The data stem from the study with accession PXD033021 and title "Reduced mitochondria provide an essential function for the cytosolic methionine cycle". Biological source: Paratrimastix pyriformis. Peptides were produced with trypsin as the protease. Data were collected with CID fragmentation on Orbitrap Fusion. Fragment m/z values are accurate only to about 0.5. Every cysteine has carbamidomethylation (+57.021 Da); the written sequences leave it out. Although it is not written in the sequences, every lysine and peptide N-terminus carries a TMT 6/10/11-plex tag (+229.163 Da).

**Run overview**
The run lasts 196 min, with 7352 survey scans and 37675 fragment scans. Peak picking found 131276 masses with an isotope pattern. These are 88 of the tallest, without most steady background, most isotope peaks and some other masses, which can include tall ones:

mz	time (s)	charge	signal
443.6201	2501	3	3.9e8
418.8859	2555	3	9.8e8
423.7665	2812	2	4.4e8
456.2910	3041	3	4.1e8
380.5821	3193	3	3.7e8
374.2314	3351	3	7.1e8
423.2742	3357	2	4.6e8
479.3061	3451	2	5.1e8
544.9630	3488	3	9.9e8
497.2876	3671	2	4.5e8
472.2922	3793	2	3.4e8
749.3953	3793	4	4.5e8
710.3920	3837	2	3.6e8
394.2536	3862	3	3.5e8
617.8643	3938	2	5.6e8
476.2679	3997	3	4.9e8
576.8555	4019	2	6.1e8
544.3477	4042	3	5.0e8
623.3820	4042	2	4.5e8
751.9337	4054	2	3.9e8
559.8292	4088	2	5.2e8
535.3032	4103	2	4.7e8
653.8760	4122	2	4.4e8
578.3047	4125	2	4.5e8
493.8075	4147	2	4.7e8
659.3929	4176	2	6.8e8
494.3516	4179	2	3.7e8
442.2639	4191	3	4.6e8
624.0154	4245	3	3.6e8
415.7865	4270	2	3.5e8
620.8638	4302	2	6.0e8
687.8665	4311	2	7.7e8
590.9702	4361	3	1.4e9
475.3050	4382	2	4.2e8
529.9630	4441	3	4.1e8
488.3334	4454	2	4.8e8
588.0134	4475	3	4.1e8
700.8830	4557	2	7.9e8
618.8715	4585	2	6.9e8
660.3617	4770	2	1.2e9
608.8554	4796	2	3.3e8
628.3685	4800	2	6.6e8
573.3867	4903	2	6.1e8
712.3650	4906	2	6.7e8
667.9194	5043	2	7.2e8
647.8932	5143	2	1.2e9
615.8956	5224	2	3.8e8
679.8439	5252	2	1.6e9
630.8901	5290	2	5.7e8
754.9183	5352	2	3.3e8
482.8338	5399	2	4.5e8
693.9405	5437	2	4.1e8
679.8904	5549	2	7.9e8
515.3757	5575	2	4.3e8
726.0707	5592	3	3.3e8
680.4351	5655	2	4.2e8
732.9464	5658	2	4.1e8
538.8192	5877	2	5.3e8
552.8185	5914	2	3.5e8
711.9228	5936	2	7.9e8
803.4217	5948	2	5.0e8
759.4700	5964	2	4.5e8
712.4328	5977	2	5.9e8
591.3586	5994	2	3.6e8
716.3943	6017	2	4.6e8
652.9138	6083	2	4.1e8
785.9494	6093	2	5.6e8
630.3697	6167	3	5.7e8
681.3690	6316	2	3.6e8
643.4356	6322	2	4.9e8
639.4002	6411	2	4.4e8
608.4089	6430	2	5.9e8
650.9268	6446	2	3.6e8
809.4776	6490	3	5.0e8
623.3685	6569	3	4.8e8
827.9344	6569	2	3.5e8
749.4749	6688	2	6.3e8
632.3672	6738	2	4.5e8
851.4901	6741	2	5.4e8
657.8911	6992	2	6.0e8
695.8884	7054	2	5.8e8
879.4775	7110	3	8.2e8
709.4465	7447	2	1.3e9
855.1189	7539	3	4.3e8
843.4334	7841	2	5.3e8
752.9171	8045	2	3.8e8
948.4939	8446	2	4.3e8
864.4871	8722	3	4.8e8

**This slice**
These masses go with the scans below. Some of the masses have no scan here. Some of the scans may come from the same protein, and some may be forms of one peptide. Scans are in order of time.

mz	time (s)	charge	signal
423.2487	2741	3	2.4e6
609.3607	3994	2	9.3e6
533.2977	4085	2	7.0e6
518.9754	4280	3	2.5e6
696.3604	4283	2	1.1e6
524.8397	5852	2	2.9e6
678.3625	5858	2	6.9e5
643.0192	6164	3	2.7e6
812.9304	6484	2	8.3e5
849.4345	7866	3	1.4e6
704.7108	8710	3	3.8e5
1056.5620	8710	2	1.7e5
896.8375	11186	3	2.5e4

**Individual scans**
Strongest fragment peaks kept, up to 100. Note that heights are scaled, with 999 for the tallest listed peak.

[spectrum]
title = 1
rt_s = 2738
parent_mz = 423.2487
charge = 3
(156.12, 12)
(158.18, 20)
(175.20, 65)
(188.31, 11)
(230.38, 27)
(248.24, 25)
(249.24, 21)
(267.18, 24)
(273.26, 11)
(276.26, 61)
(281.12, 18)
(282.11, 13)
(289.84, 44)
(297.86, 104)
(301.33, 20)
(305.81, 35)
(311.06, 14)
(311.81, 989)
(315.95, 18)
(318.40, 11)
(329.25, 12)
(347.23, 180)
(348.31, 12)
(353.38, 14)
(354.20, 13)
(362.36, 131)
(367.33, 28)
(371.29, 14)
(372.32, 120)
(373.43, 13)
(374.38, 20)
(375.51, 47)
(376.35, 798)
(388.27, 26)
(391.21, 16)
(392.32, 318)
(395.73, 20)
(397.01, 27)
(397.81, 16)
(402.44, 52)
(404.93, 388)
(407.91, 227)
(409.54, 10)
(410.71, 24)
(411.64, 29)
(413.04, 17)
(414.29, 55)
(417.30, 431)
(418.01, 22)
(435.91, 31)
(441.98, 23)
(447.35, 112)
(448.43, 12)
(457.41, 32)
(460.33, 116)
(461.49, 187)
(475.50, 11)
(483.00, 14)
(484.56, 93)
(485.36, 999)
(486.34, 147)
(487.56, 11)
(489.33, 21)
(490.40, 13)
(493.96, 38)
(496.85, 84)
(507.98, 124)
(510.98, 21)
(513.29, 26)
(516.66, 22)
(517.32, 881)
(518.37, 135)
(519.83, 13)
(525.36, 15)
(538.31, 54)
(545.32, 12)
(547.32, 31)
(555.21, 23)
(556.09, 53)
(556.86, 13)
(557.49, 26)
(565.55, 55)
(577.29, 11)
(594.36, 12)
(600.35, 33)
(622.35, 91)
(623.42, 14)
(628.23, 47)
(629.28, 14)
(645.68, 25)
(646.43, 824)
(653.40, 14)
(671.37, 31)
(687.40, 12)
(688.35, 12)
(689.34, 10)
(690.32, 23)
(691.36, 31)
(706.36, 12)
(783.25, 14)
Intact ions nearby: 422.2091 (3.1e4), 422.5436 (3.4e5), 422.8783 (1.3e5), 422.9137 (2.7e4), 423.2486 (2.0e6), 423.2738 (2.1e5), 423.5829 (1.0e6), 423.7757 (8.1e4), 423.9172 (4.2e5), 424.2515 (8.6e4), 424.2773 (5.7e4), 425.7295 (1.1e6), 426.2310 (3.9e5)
Ions assigned: 175.20 = y1 +R | 276.26 = y2 +T | 347.23 = y3 +A | 460.33 = y4 +L | 517.32 = y5 +G | 646.43 = y6 +E | 392.32 = y7^2 +H | 484.56 = y9^2 +AI | 301.33 = b1 +A | 372.32 = b2 +A | 485.36 = b3 +I | 622.35 = b4 +H | 311.81 = b4^2 | 376.35 = b5^2 +E | 404.93 = b6^2 +G | 461.49 = b7^2 +L | 496.85 = b8^2 +A | 547.32 = b9^2 +T | 457.41 = a3 | 417.30 = parent-H2O^3 | 373.43 = b2+i | 486.34 = b3+i | 518.37 = y5+i | 623.42 = b4+i
Top hit: AAIHEGLATR, 0.99

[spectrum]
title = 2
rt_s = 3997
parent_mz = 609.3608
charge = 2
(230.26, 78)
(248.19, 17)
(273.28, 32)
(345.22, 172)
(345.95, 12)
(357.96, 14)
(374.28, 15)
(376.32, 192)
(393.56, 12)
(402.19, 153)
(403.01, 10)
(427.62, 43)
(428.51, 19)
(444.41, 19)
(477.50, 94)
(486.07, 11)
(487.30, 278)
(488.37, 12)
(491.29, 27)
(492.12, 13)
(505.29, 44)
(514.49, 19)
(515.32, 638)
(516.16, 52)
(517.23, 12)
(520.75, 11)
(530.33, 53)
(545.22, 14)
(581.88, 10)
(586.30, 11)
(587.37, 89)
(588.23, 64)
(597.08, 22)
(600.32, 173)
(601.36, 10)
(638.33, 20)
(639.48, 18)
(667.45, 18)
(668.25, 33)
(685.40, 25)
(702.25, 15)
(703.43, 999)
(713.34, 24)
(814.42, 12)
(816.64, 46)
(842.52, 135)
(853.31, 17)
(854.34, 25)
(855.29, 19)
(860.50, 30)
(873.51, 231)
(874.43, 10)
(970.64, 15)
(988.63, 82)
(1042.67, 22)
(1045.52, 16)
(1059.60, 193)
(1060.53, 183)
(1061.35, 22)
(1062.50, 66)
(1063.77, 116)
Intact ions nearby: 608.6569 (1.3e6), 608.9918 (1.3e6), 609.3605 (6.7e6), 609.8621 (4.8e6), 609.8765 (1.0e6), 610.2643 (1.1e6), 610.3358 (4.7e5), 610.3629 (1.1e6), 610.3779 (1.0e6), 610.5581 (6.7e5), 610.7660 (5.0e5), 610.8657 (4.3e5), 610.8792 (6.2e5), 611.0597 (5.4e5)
Ions assigned: 376.32 = y1 +K | 505.29 = y2 +E | 703.43 = y4 +PT | 816.64 = y5 +L | 873.51 = y6 +G | 345.22 = b1 +D | 402.19 = b2 +G | 515.32 = b3 +L | 713.34 = b5 +PT | 842.52 = b6 +E | 487.30 = a3 or y2-H2O | 600.32 = parent-H2O^2 | 403.01 = b2+i | 516.16 = b3+i | 874.43 = y6+i
Top hit: DGLPTEK, 0.75

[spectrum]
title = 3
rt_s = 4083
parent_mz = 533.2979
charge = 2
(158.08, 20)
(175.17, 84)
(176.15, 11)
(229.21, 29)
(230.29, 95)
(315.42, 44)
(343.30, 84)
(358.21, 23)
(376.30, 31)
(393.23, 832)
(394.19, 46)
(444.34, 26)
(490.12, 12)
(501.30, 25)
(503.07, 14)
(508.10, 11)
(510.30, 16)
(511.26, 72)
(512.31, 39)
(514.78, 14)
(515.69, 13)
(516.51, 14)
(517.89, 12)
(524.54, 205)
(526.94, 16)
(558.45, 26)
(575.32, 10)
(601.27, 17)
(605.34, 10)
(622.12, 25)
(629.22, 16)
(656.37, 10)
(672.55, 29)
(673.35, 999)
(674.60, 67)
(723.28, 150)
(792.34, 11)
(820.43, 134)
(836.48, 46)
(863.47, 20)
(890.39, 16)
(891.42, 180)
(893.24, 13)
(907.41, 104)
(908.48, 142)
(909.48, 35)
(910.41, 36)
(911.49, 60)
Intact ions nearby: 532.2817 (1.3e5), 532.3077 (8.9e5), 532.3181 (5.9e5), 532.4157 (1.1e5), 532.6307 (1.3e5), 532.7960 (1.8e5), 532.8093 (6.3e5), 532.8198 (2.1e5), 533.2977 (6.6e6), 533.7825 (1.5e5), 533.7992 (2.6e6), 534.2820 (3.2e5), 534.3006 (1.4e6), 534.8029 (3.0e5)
Ions assigned: 175.17 = y1 +R | 393.23 = y3 +FA | 723.28 = y6 +TND | 343.30 = b1 +I | 444.34 = b2 +T | 558.45 = b3 +N | 673.35 = b4 +D | 820.43 = b5 +F | 891.42 = b6 +A | 229.21 = y2-NH3 | 376.30 = y3-NH3 | 863.47 = a6 | 524.54 = parent-H2O^2 | 394.19 = y3+i
Top hit: ITNDFAR, 0.99

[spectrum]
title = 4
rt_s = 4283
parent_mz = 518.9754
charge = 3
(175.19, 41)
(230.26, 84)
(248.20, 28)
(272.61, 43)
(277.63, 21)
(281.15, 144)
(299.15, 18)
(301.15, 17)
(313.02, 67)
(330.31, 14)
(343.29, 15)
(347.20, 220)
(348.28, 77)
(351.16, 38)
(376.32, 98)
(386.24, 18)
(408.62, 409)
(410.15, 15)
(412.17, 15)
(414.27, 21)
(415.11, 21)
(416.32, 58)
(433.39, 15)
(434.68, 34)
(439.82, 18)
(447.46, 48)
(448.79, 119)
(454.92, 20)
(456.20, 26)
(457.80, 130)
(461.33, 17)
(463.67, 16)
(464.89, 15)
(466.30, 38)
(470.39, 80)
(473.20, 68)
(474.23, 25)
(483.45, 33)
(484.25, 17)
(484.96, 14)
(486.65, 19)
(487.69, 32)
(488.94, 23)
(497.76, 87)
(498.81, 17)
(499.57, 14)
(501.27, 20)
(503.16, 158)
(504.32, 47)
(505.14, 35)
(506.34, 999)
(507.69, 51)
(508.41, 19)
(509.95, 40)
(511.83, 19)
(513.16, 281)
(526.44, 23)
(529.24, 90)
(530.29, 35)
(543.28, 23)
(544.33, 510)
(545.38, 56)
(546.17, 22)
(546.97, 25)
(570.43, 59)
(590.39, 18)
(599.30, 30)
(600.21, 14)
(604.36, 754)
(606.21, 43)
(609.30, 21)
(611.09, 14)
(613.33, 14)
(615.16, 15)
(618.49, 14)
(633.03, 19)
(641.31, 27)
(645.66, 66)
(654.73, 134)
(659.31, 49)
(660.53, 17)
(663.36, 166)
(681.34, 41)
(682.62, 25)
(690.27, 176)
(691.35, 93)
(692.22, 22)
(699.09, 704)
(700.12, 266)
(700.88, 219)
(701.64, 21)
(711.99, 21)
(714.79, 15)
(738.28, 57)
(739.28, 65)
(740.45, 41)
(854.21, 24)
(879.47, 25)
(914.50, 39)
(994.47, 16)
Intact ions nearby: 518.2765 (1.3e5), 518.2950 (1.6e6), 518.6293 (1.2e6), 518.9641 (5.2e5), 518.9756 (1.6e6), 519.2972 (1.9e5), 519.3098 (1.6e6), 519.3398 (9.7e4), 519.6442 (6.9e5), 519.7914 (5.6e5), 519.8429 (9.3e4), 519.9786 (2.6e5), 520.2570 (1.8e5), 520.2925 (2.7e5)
Ions assigned: 376.32 = y1 +K | 544.33 = y3 +PA | 659.31 = y4 +D | 408.62 = y5^2 +R | 570.43 = y8^2 +LPN | 416.32 = b1 +W | 529.24 = b2 +L | 448.79 = b5^2 +PNR | 506.34 = b6^2 +D | 497.76 = b6-NH3^2 or b6-H2O^2 | 513.16 = parent-H2O^3 | 530.29 = b2+i | 545.38 = y3+i
Top hit: WLPNRDPAK, 0.95

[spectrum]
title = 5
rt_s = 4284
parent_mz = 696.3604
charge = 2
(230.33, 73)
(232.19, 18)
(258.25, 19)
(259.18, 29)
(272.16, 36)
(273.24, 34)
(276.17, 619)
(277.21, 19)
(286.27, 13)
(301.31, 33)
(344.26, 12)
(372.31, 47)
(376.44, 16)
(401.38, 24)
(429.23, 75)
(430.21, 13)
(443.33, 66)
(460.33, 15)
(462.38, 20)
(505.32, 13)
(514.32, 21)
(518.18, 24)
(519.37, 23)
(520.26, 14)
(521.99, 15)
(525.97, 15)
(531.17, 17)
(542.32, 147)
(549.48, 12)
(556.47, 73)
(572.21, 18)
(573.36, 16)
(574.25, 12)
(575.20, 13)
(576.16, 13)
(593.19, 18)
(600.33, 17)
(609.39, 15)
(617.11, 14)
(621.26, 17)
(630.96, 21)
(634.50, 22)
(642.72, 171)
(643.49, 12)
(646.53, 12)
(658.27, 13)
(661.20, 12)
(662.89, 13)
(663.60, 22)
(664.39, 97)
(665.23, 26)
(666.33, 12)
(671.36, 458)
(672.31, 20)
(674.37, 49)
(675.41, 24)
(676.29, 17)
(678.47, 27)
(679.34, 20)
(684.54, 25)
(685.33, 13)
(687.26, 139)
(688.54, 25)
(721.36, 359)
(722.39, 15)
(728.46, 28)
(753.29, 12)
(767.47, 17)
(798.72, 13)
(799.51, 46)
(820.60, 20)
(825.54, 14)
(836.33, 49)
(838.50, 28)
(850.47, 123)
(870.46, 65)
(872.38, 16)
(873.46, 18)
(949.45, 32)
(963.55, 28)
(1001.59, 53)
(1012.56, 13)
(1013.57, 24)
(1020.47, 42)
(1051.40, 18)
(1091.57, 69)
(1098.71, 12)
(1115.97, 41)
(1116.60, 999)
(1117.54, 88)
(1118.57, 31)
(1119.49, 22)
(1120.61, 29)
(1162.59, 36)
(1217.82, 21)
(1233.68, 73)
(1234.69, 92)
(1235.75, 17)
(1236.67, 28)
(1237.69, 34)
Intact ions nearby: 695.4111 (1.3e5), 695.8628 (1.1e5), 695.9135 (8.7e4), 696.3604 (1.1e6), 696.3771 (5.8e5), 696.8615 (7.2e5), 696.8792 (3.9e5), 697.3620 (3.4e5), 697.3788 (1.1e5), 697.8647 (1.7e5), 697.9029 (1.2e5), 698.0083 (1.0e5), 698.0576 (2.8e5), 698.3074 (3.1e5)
Ions assigned: 276.17 = y2 +TR | 664.39 = y6 | 721.36 = y7 +G | 836.33 = y8 +D | 949.45 = y9 +L | 1020.47 = y10 +A | 1091.57 = y11 +A | 301.31 = b1 +A | 372.31 = b2 +A | 443.33 = b3 +A | 556.47 = b4 +L | 671.36 = b5 +D | 728.46 = b6 +G | 799.51 = b7 +A | 870.46 = b8 +A | 1001.59 = b9 +M | 1116.60 = b10 +D | 259.18 = y2-NH3 | 687.26 = parent-H2O^2 | 665.23 = y6+i | 672.31 = b5+i | 722.39 = y7+i | 1117.54 = b10+i
Top hit: AAALDGAAMDTR, 0.99

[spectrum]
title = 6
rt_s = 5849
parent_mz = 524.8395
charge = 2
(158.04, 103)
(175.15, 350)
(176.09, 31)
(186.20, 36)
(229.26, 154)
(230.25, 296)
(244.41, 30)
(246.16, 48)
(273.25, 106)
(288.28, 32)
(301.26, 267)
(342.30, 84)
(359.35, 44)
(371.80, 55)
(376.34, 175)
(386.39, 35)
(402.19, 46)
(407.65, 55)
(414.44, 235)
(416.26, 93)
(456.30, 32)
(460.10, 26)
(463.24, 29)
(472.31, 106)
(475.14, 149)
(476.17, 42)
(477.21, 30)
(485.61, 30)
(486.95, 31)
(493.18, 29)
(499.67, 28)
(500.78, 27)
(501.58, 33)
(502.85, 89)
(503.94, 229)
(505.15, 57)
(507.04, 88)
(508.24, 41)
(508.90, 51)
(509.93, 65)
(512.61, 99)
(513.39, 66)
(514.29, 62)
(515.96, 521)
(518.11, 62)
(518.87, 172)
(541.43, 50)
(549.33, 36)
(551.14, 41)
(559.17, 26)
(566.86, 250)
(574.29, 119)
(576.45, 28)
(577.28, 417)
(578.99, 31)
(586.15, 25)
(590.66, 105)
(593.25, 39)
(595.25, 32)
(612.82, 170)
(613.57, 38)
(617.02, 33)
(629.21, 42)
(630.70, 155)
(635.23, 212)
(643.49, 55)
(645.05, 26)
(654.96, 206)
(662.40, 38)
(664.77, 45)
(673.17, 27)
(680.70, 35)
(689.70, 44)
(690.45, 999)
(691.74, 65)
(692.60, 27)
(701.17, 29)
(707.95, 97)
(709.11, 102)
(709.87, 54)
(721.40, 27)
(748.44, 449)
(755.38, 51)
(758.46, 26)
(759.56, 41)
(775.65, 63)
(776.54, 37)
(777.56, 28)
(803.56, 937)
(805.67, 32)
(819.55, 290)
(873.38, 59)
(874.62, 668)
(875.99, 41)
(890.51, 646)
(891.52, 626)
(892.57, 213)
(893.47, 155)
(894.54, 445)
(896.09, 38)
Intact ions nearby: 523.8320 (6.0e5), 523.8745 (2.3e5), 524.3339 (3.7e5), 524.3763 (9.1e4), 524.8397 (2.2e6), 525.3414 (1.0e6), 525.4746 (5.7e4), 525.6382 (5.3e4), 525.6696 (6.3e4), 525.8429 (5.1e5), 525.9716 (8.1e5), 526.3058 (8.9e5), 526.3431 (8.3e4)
Ions assigned: 175.15 = y1 +R | 246.16 = y2 +A | 359.35 = y3 +I | 472.31 = y4 +L | 748.44 = y6 +LY | 301.26 = b1 +A | 414.44 = b2 +L | 577.28 = b3 +Y | 690.45 = b4 +L | 803.56 = b5 +I | 874.62 = b6 +A | 158.04 = y1-NH3 | 342.30 = y3-NH3 | 273.25 = a1 | 386.39 = a2 | 549.33 = a3 | 515.96 = parent-H2O^2
Top hit: ALYLIAR, 0.99

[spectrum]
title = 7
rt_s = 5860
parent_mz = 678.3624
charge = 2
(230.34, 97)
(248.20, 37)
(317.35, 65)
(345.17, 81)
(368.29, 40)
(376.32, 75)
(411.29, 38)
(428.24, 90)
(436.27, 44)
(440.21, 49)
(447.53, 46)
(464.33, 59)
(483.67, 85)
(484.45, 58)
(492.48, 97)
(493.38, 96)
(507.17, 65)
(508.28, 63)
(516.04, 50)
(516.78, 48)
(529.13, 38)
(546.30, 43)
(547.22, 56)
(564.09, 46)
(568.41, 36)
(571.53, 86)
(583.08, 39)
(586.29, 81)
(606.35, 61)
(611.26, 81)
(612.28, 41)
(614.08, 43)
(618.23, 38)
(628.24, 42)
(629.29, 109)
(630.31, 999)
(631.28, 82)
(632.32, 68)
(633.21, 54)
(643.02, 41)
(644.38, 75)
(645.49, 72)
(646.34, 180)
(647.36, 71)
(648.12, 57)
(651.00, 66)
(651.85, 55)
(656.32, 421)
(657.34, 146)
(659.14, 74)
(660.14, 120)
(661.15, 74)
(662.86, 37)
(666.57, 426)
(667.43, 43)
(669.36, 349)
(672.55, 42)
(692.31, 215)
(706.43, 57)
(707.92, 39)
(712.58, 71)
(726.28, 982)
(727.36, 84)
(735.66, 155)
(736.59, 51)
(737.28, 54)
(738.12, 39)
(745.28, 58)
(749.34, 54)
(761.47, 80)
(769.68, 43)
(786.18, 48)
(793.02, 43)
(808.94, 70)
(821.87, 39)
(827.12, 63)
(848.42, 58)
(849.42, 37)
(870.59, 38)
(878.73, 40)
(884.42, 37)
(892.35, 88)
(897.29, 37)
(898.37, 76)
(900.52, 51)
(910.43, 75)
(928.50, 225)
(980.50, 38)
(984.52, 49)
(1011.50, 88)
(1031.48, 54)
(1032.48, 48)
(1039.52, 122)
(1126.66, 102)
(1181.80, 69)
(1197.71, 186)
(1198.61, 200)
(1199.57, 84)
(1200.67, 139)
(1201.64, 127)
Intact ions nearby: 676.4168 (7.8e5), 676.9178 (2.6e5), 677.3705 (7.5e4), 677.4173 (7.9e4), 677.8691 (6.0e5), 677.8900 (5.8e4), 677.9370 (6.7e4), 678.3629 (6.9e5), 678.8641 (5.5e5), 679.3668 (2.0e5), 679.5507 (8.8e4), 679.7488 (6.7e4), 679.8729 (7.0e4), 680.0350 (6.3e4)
Ions assigned: 428.24 = y4 | 630.31 = y6 +TT | 745.28 = y7 +D | 892.35 = y8 +F | 1039.52 = y9 +F | 464.33 = b2 +SF | 611.26 = b3 +F | 726.28 = b4 +D | 928.50 = b6 +TT | 411.29 = y4-NH3 | 910.43 = b6-H2O | 436.27 = a2 | 669.36 = parent-H2O^2 | 631.28 = y6+i
Top hit: SFFDTTPVGR, 0.99

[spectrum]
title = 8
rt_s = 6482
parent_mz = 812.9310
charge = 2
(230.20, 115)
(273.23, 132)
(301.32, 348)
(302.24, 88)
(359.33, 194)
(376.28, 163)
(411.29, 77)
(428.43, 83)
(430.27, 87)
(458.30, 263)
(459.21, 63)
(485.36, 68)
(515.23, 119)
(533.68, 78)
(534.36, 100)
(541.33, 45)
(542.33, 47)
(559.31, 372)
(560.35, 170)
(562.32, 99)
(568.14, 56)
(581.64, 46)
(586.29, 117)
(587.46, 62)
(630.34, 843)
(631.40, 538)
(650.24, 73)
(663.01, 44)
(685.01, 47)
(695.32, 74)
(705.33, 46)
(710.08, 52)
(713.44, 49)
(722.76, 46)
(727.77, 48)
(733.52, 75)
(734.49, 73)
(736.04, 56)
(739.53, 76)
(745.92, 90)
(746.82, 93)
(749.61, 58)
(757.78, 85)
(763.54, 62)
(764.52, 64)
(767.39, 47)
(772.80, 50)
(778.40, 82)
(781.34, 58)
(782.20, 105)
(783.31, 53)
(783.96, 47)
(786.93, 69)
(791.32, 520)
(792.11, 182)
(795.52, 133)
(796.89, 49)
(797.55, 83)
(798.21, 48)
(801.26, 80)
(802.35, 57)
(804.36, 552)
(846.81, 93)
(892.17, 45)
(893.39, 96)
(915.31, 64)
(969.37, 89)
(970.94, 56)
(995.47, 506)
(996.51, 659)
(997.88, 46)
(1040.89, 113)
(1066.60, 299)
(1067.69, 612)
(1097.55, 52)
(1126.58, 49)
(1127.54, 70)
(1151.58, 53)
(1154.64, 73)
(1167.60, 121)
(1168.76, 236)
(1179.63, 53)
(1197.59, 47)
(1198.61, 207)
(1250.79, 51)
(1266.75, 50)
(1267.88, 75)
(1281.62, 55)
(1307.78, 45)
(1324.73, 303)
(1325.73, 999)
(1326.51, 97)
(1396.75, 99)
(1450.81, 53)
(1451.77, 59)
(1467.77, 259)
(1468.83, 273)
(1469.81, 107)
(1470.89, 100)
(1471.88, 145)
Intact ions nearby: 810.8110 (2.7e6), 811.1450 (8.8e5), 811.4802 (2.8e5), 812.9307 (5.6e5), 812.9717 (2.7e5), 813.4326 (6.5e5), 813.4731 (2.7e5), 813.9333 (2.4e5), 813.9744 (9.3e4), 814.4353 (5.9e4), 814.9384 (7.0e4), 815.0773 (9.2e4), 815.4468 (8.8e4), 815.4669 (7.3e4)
Compared with scan 7, the neutral mass is about 269.14 Da heavier. Recurring here: scan 7's y4 and y6. Moved by the same mass: scan 7's b2 to 733.52 (b5 here), b4 to 995.47 (b7 here), b6 to 1197.59 (b9 here).
Ions assigned: 428.43 = y4 | 630.34 = y6 +TT | 1126.58 = y10 | 1324.73 = y12 +PT | 663.01 = y12^2 | 301.32 = b1 +A | 586.29 = b4 +PTS | 733.52 = b5 +F | 995.47 = b7 +FD | 1197.59 = b9 +TT | 1450.81 = b12 +PVG | 411.29 = y4-NH3 | 1307.78 = y12-NH3 | 1179.63 = b9-H2O | 273.23 = a1 | 705.33 = a5 | 804.36 = parent-H2O^2 | 1451.77 = b12+i
Top hit: APTSFFDTTPVGR, 0.99

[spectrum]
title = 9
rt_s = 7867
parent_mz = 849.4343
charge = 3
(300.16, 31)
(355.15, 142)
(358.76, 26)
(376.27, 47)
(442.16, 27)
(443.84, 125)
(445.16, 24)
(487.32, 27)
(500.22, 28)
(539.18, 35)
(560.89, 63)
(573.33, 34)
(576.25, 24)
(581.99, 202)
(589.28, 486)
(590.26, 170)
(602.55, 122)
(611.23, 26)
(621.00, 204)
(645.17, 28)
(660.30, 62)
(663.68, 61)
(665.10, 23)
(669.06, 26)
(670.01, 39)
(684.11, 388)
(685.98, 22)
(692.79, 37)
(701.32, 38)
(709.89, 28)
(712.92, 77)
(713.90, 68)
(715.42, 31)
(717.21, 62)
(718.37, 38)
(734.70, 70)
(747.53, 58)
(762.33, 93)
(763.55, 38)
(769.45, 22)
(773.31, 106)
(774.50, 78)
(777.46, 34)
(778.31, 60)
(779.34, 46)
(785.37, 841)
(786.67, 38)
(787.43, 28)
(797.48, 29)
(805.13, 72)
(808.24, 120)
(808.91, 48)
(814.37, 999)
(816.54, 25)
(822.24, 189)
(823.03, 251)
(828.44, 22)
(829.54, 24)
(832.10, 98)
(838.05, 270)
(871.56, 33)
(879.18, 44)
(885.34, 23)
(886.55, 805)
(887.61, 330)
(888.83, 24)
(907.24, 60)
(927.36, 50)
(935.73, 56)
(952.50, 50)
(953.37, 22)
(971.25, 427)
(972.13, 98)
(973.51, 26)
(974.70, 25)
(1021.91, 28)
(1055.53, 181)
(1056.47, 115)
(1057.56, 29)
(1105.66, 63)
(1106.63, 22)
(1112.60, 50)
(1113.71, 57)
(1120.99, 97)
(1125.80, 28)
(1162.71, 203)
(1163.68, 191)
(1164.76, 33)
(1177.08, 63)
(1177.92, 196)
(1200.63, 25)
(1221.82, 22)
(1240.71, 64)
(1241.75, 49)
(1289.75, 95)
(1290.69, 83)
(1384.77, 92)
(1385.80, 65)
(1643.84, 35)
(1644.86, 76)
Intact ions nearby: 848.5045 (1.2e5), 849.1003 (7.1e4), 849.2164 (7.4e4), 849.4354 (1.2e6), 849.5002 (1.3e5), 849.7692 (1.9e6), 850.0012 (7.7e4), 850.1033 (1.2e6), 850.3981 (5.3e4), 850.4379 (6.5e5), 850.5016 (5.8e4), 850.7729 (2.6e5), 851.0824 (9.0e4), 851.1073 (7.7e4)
Ions assigned: 376.27 = y1 +K | 576.25 = y3 +AE | 952.50 = y6 +FND | 1162.71 = y8 +PI | 581.99 = y8^2 | 762.33 = b5 | 973.51 = b8 +PGG | 560.89 = b9^2 +F | 1384.77 = b11 +TY | 871.56 = b14^2 +PIF | 684.11 = b11-H2O^2 | 602.55 = b4 or b10-H2O^2 | 953.37 = y6+i | 1385.80 = b11+i
Top hit: ALSTCPGGFTYPIFNDAEK, 0.75

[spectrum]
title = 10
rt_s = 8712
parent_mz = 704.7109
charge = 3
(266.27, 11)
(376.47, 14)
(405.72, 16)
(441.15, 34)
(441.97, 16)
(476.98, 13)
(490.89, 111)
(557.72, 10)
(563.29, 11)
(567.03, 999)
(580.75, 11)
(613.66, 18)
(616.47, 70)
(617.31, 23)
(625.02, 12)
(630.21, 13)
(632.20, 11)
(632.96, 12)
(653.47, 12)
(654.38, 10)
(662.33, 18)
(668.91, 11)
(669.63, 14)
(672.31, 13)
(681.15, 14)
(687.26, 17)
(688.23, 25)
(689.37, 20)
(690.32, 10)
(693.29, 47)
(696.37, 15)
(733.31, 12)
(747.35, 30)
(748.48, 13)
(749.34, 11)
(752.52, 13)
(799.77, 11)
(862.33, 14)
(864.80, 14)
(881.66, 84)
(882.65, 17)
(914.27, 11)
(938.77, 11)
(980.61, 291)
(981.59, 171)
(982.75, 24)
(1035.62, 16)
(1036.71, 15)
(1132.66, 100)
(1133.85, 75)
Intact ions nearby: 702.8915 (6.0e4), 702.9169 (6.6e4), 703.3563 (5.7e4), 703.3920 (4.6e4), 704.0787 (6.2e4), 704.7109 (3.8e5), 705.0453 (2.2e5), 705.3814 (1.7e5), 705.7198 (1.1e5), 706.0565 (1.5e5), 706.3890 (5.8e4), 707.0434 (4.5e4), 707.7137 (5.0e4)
Ions assigned: 1132.66 = y10 | 567.03 = y10^2 | 881.66 = b6 | 980.61 = b7 +V | 490.89 = b7^2 | 882.65 = b6+i | 981.59 = b7+i | 1133.85 = y10+i
Top hit: WAEPPAVPPSVMEGFIR, 0.90

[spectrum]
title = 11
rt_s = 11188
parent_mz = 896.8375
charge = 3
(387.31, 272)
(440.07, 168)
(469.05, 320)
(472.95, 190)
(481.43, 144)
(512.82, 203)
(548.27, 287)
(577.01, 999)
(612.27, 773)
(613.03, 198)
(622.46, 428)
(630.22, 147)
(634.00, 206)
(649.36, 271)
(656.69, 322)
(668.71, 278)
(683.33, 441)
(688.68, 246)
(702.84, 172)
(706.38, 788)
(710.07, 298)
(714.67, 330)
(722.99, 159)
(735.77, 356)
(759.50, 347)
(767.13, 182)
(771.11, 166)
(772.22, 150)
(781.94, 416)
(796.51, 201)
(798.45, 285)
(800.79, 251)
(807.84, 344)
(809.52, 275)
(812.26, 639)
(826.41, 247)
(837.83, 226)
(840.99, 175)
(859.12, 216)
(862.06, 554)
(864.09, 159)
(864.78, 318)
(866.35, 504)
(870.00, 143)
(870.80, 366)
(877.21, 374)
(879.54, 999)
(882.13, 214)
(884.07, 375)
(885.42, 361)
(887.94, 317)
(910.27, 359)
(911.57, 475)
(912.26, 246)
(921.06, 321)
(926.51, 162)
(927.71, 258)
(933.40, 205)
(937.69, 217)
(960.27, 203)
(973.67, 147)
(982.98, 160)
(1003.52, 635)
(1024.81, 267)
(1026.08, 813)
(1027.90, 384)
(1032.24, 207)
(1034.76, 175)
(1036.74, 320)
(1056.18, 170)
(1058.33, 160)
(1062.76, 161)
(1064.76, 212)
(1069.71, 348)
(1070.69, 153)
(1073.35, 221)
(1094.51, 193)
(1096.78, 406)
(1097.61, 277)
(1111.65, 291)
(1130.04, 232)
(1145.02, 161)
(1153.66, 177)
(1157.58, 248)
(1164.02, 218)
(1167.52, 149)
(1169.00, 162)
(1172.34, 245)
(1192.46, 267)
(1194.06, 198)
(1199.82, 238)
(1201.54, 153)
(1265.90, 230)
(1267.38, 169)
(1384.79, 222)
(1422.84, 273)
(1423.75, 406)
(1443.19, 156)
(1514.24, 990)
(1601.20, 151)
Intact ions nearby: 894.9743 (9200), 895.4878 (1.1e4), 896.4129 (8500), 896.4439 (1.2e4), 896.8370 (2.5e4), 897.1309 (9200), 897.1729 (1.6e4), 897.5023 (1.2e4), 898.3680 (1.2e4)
Ions assigned: 387.31 = y3 +PDR | 612.27 = y5 +PQ | 683.33 = y6 +A | 812.26 = y7 +E | 1423.75 = y13 | 798.45 = b6 | 911.57 = b7 +L | 1024.81 = b8 +L | 1265.90 = b11 +AGL | 796.51 = b14^2 +PQT | 1003.52 = b18^2
Top hit: IDVVAALLAGLPQTAVN(deam)EAPQPDR, 0.60; else IDVVAALLAGLPQTAVNEAPQPDR isolated at M+1, 0.30
A deamidated peptide is hard to tell from a heavier isotope of the unmodified one.

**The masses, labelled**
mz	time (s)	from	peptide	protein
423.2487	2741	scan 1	AAIHEGLATR	NADH:flavin oxidoreductase (A0ABQ8UNS5)
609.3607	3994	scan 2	DGLPTEK (uncertain)	NADH:flavin oxidoreductase (A0ABQ8UNS5), if the peptide is right
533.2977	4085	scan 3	ITNDFAR	NADH:flavin oxidoreductase (A0ABQ8UNS5)
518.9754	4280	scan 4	WLPNRDPAK	NADH:flavin oxidoreductase (A0ABQ8UNS5)
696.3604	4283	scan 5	AAALDGAAMDTR	NADH:flavin oxidoreductase (A0ABQ8UNS5)
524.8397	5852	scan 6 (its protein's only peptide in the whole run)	ALYLIAR	Yeast cell wall synthesis Kre9/Knh1-like N-terminal domain-containing protein (A0ABQ8UV76) (rests on one peptide)
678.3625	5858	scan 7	SFFDTTPVGR	Multidrug resistance-associated protein (A0ABQ8ULP3)
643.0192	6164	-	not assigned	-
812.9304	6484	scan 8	APTSFFDTTPVGR	Multidrug resistance-associated protein (A0ABQ8ULP3)
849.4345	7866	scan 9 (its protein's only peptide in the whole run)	ALSTCPGGFTYPIFNDAEK (uncertain)	Uncharacterized protein (A0ABQ8UE79), if the peptide is right (rests on one peptide)
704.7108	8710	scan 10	WAEPPAVPPSVMEGFIR	Multidrug resistance-associated protein (A0ABQ8ULP3)
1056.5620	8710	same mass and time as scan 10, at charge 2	WAEPPAVPPSVMEGFIR	Multidrug resistance-associated protein (A0ABQ8ULP3)
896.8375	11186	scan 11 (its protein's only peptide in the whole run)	IDVVAALLAGLPQTAVN(deam)EAPQPDR (uncertain)	Rab family GTPase (A0ABQ8UVA4) (rests on one peptide)

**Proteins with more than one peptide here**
- Scans 1, 3, 4 and 5: 4 peptides of NADH:flavin oxidoreductase (PAPYR_4020, A0ABQ8UNS5). These scans cover residues 78-86, 115-124, 235-241 and 1216-1227 of its 1690 residues. Scan 2 may belong here too.
- Scans 7, 8 and 10: 3 peptides of Multidrug resistance-associated protein (PAPYR_4685, A0ABQ8ULP3). These scans cover residues 564-580 and 1122-1134 of its 1648 residues.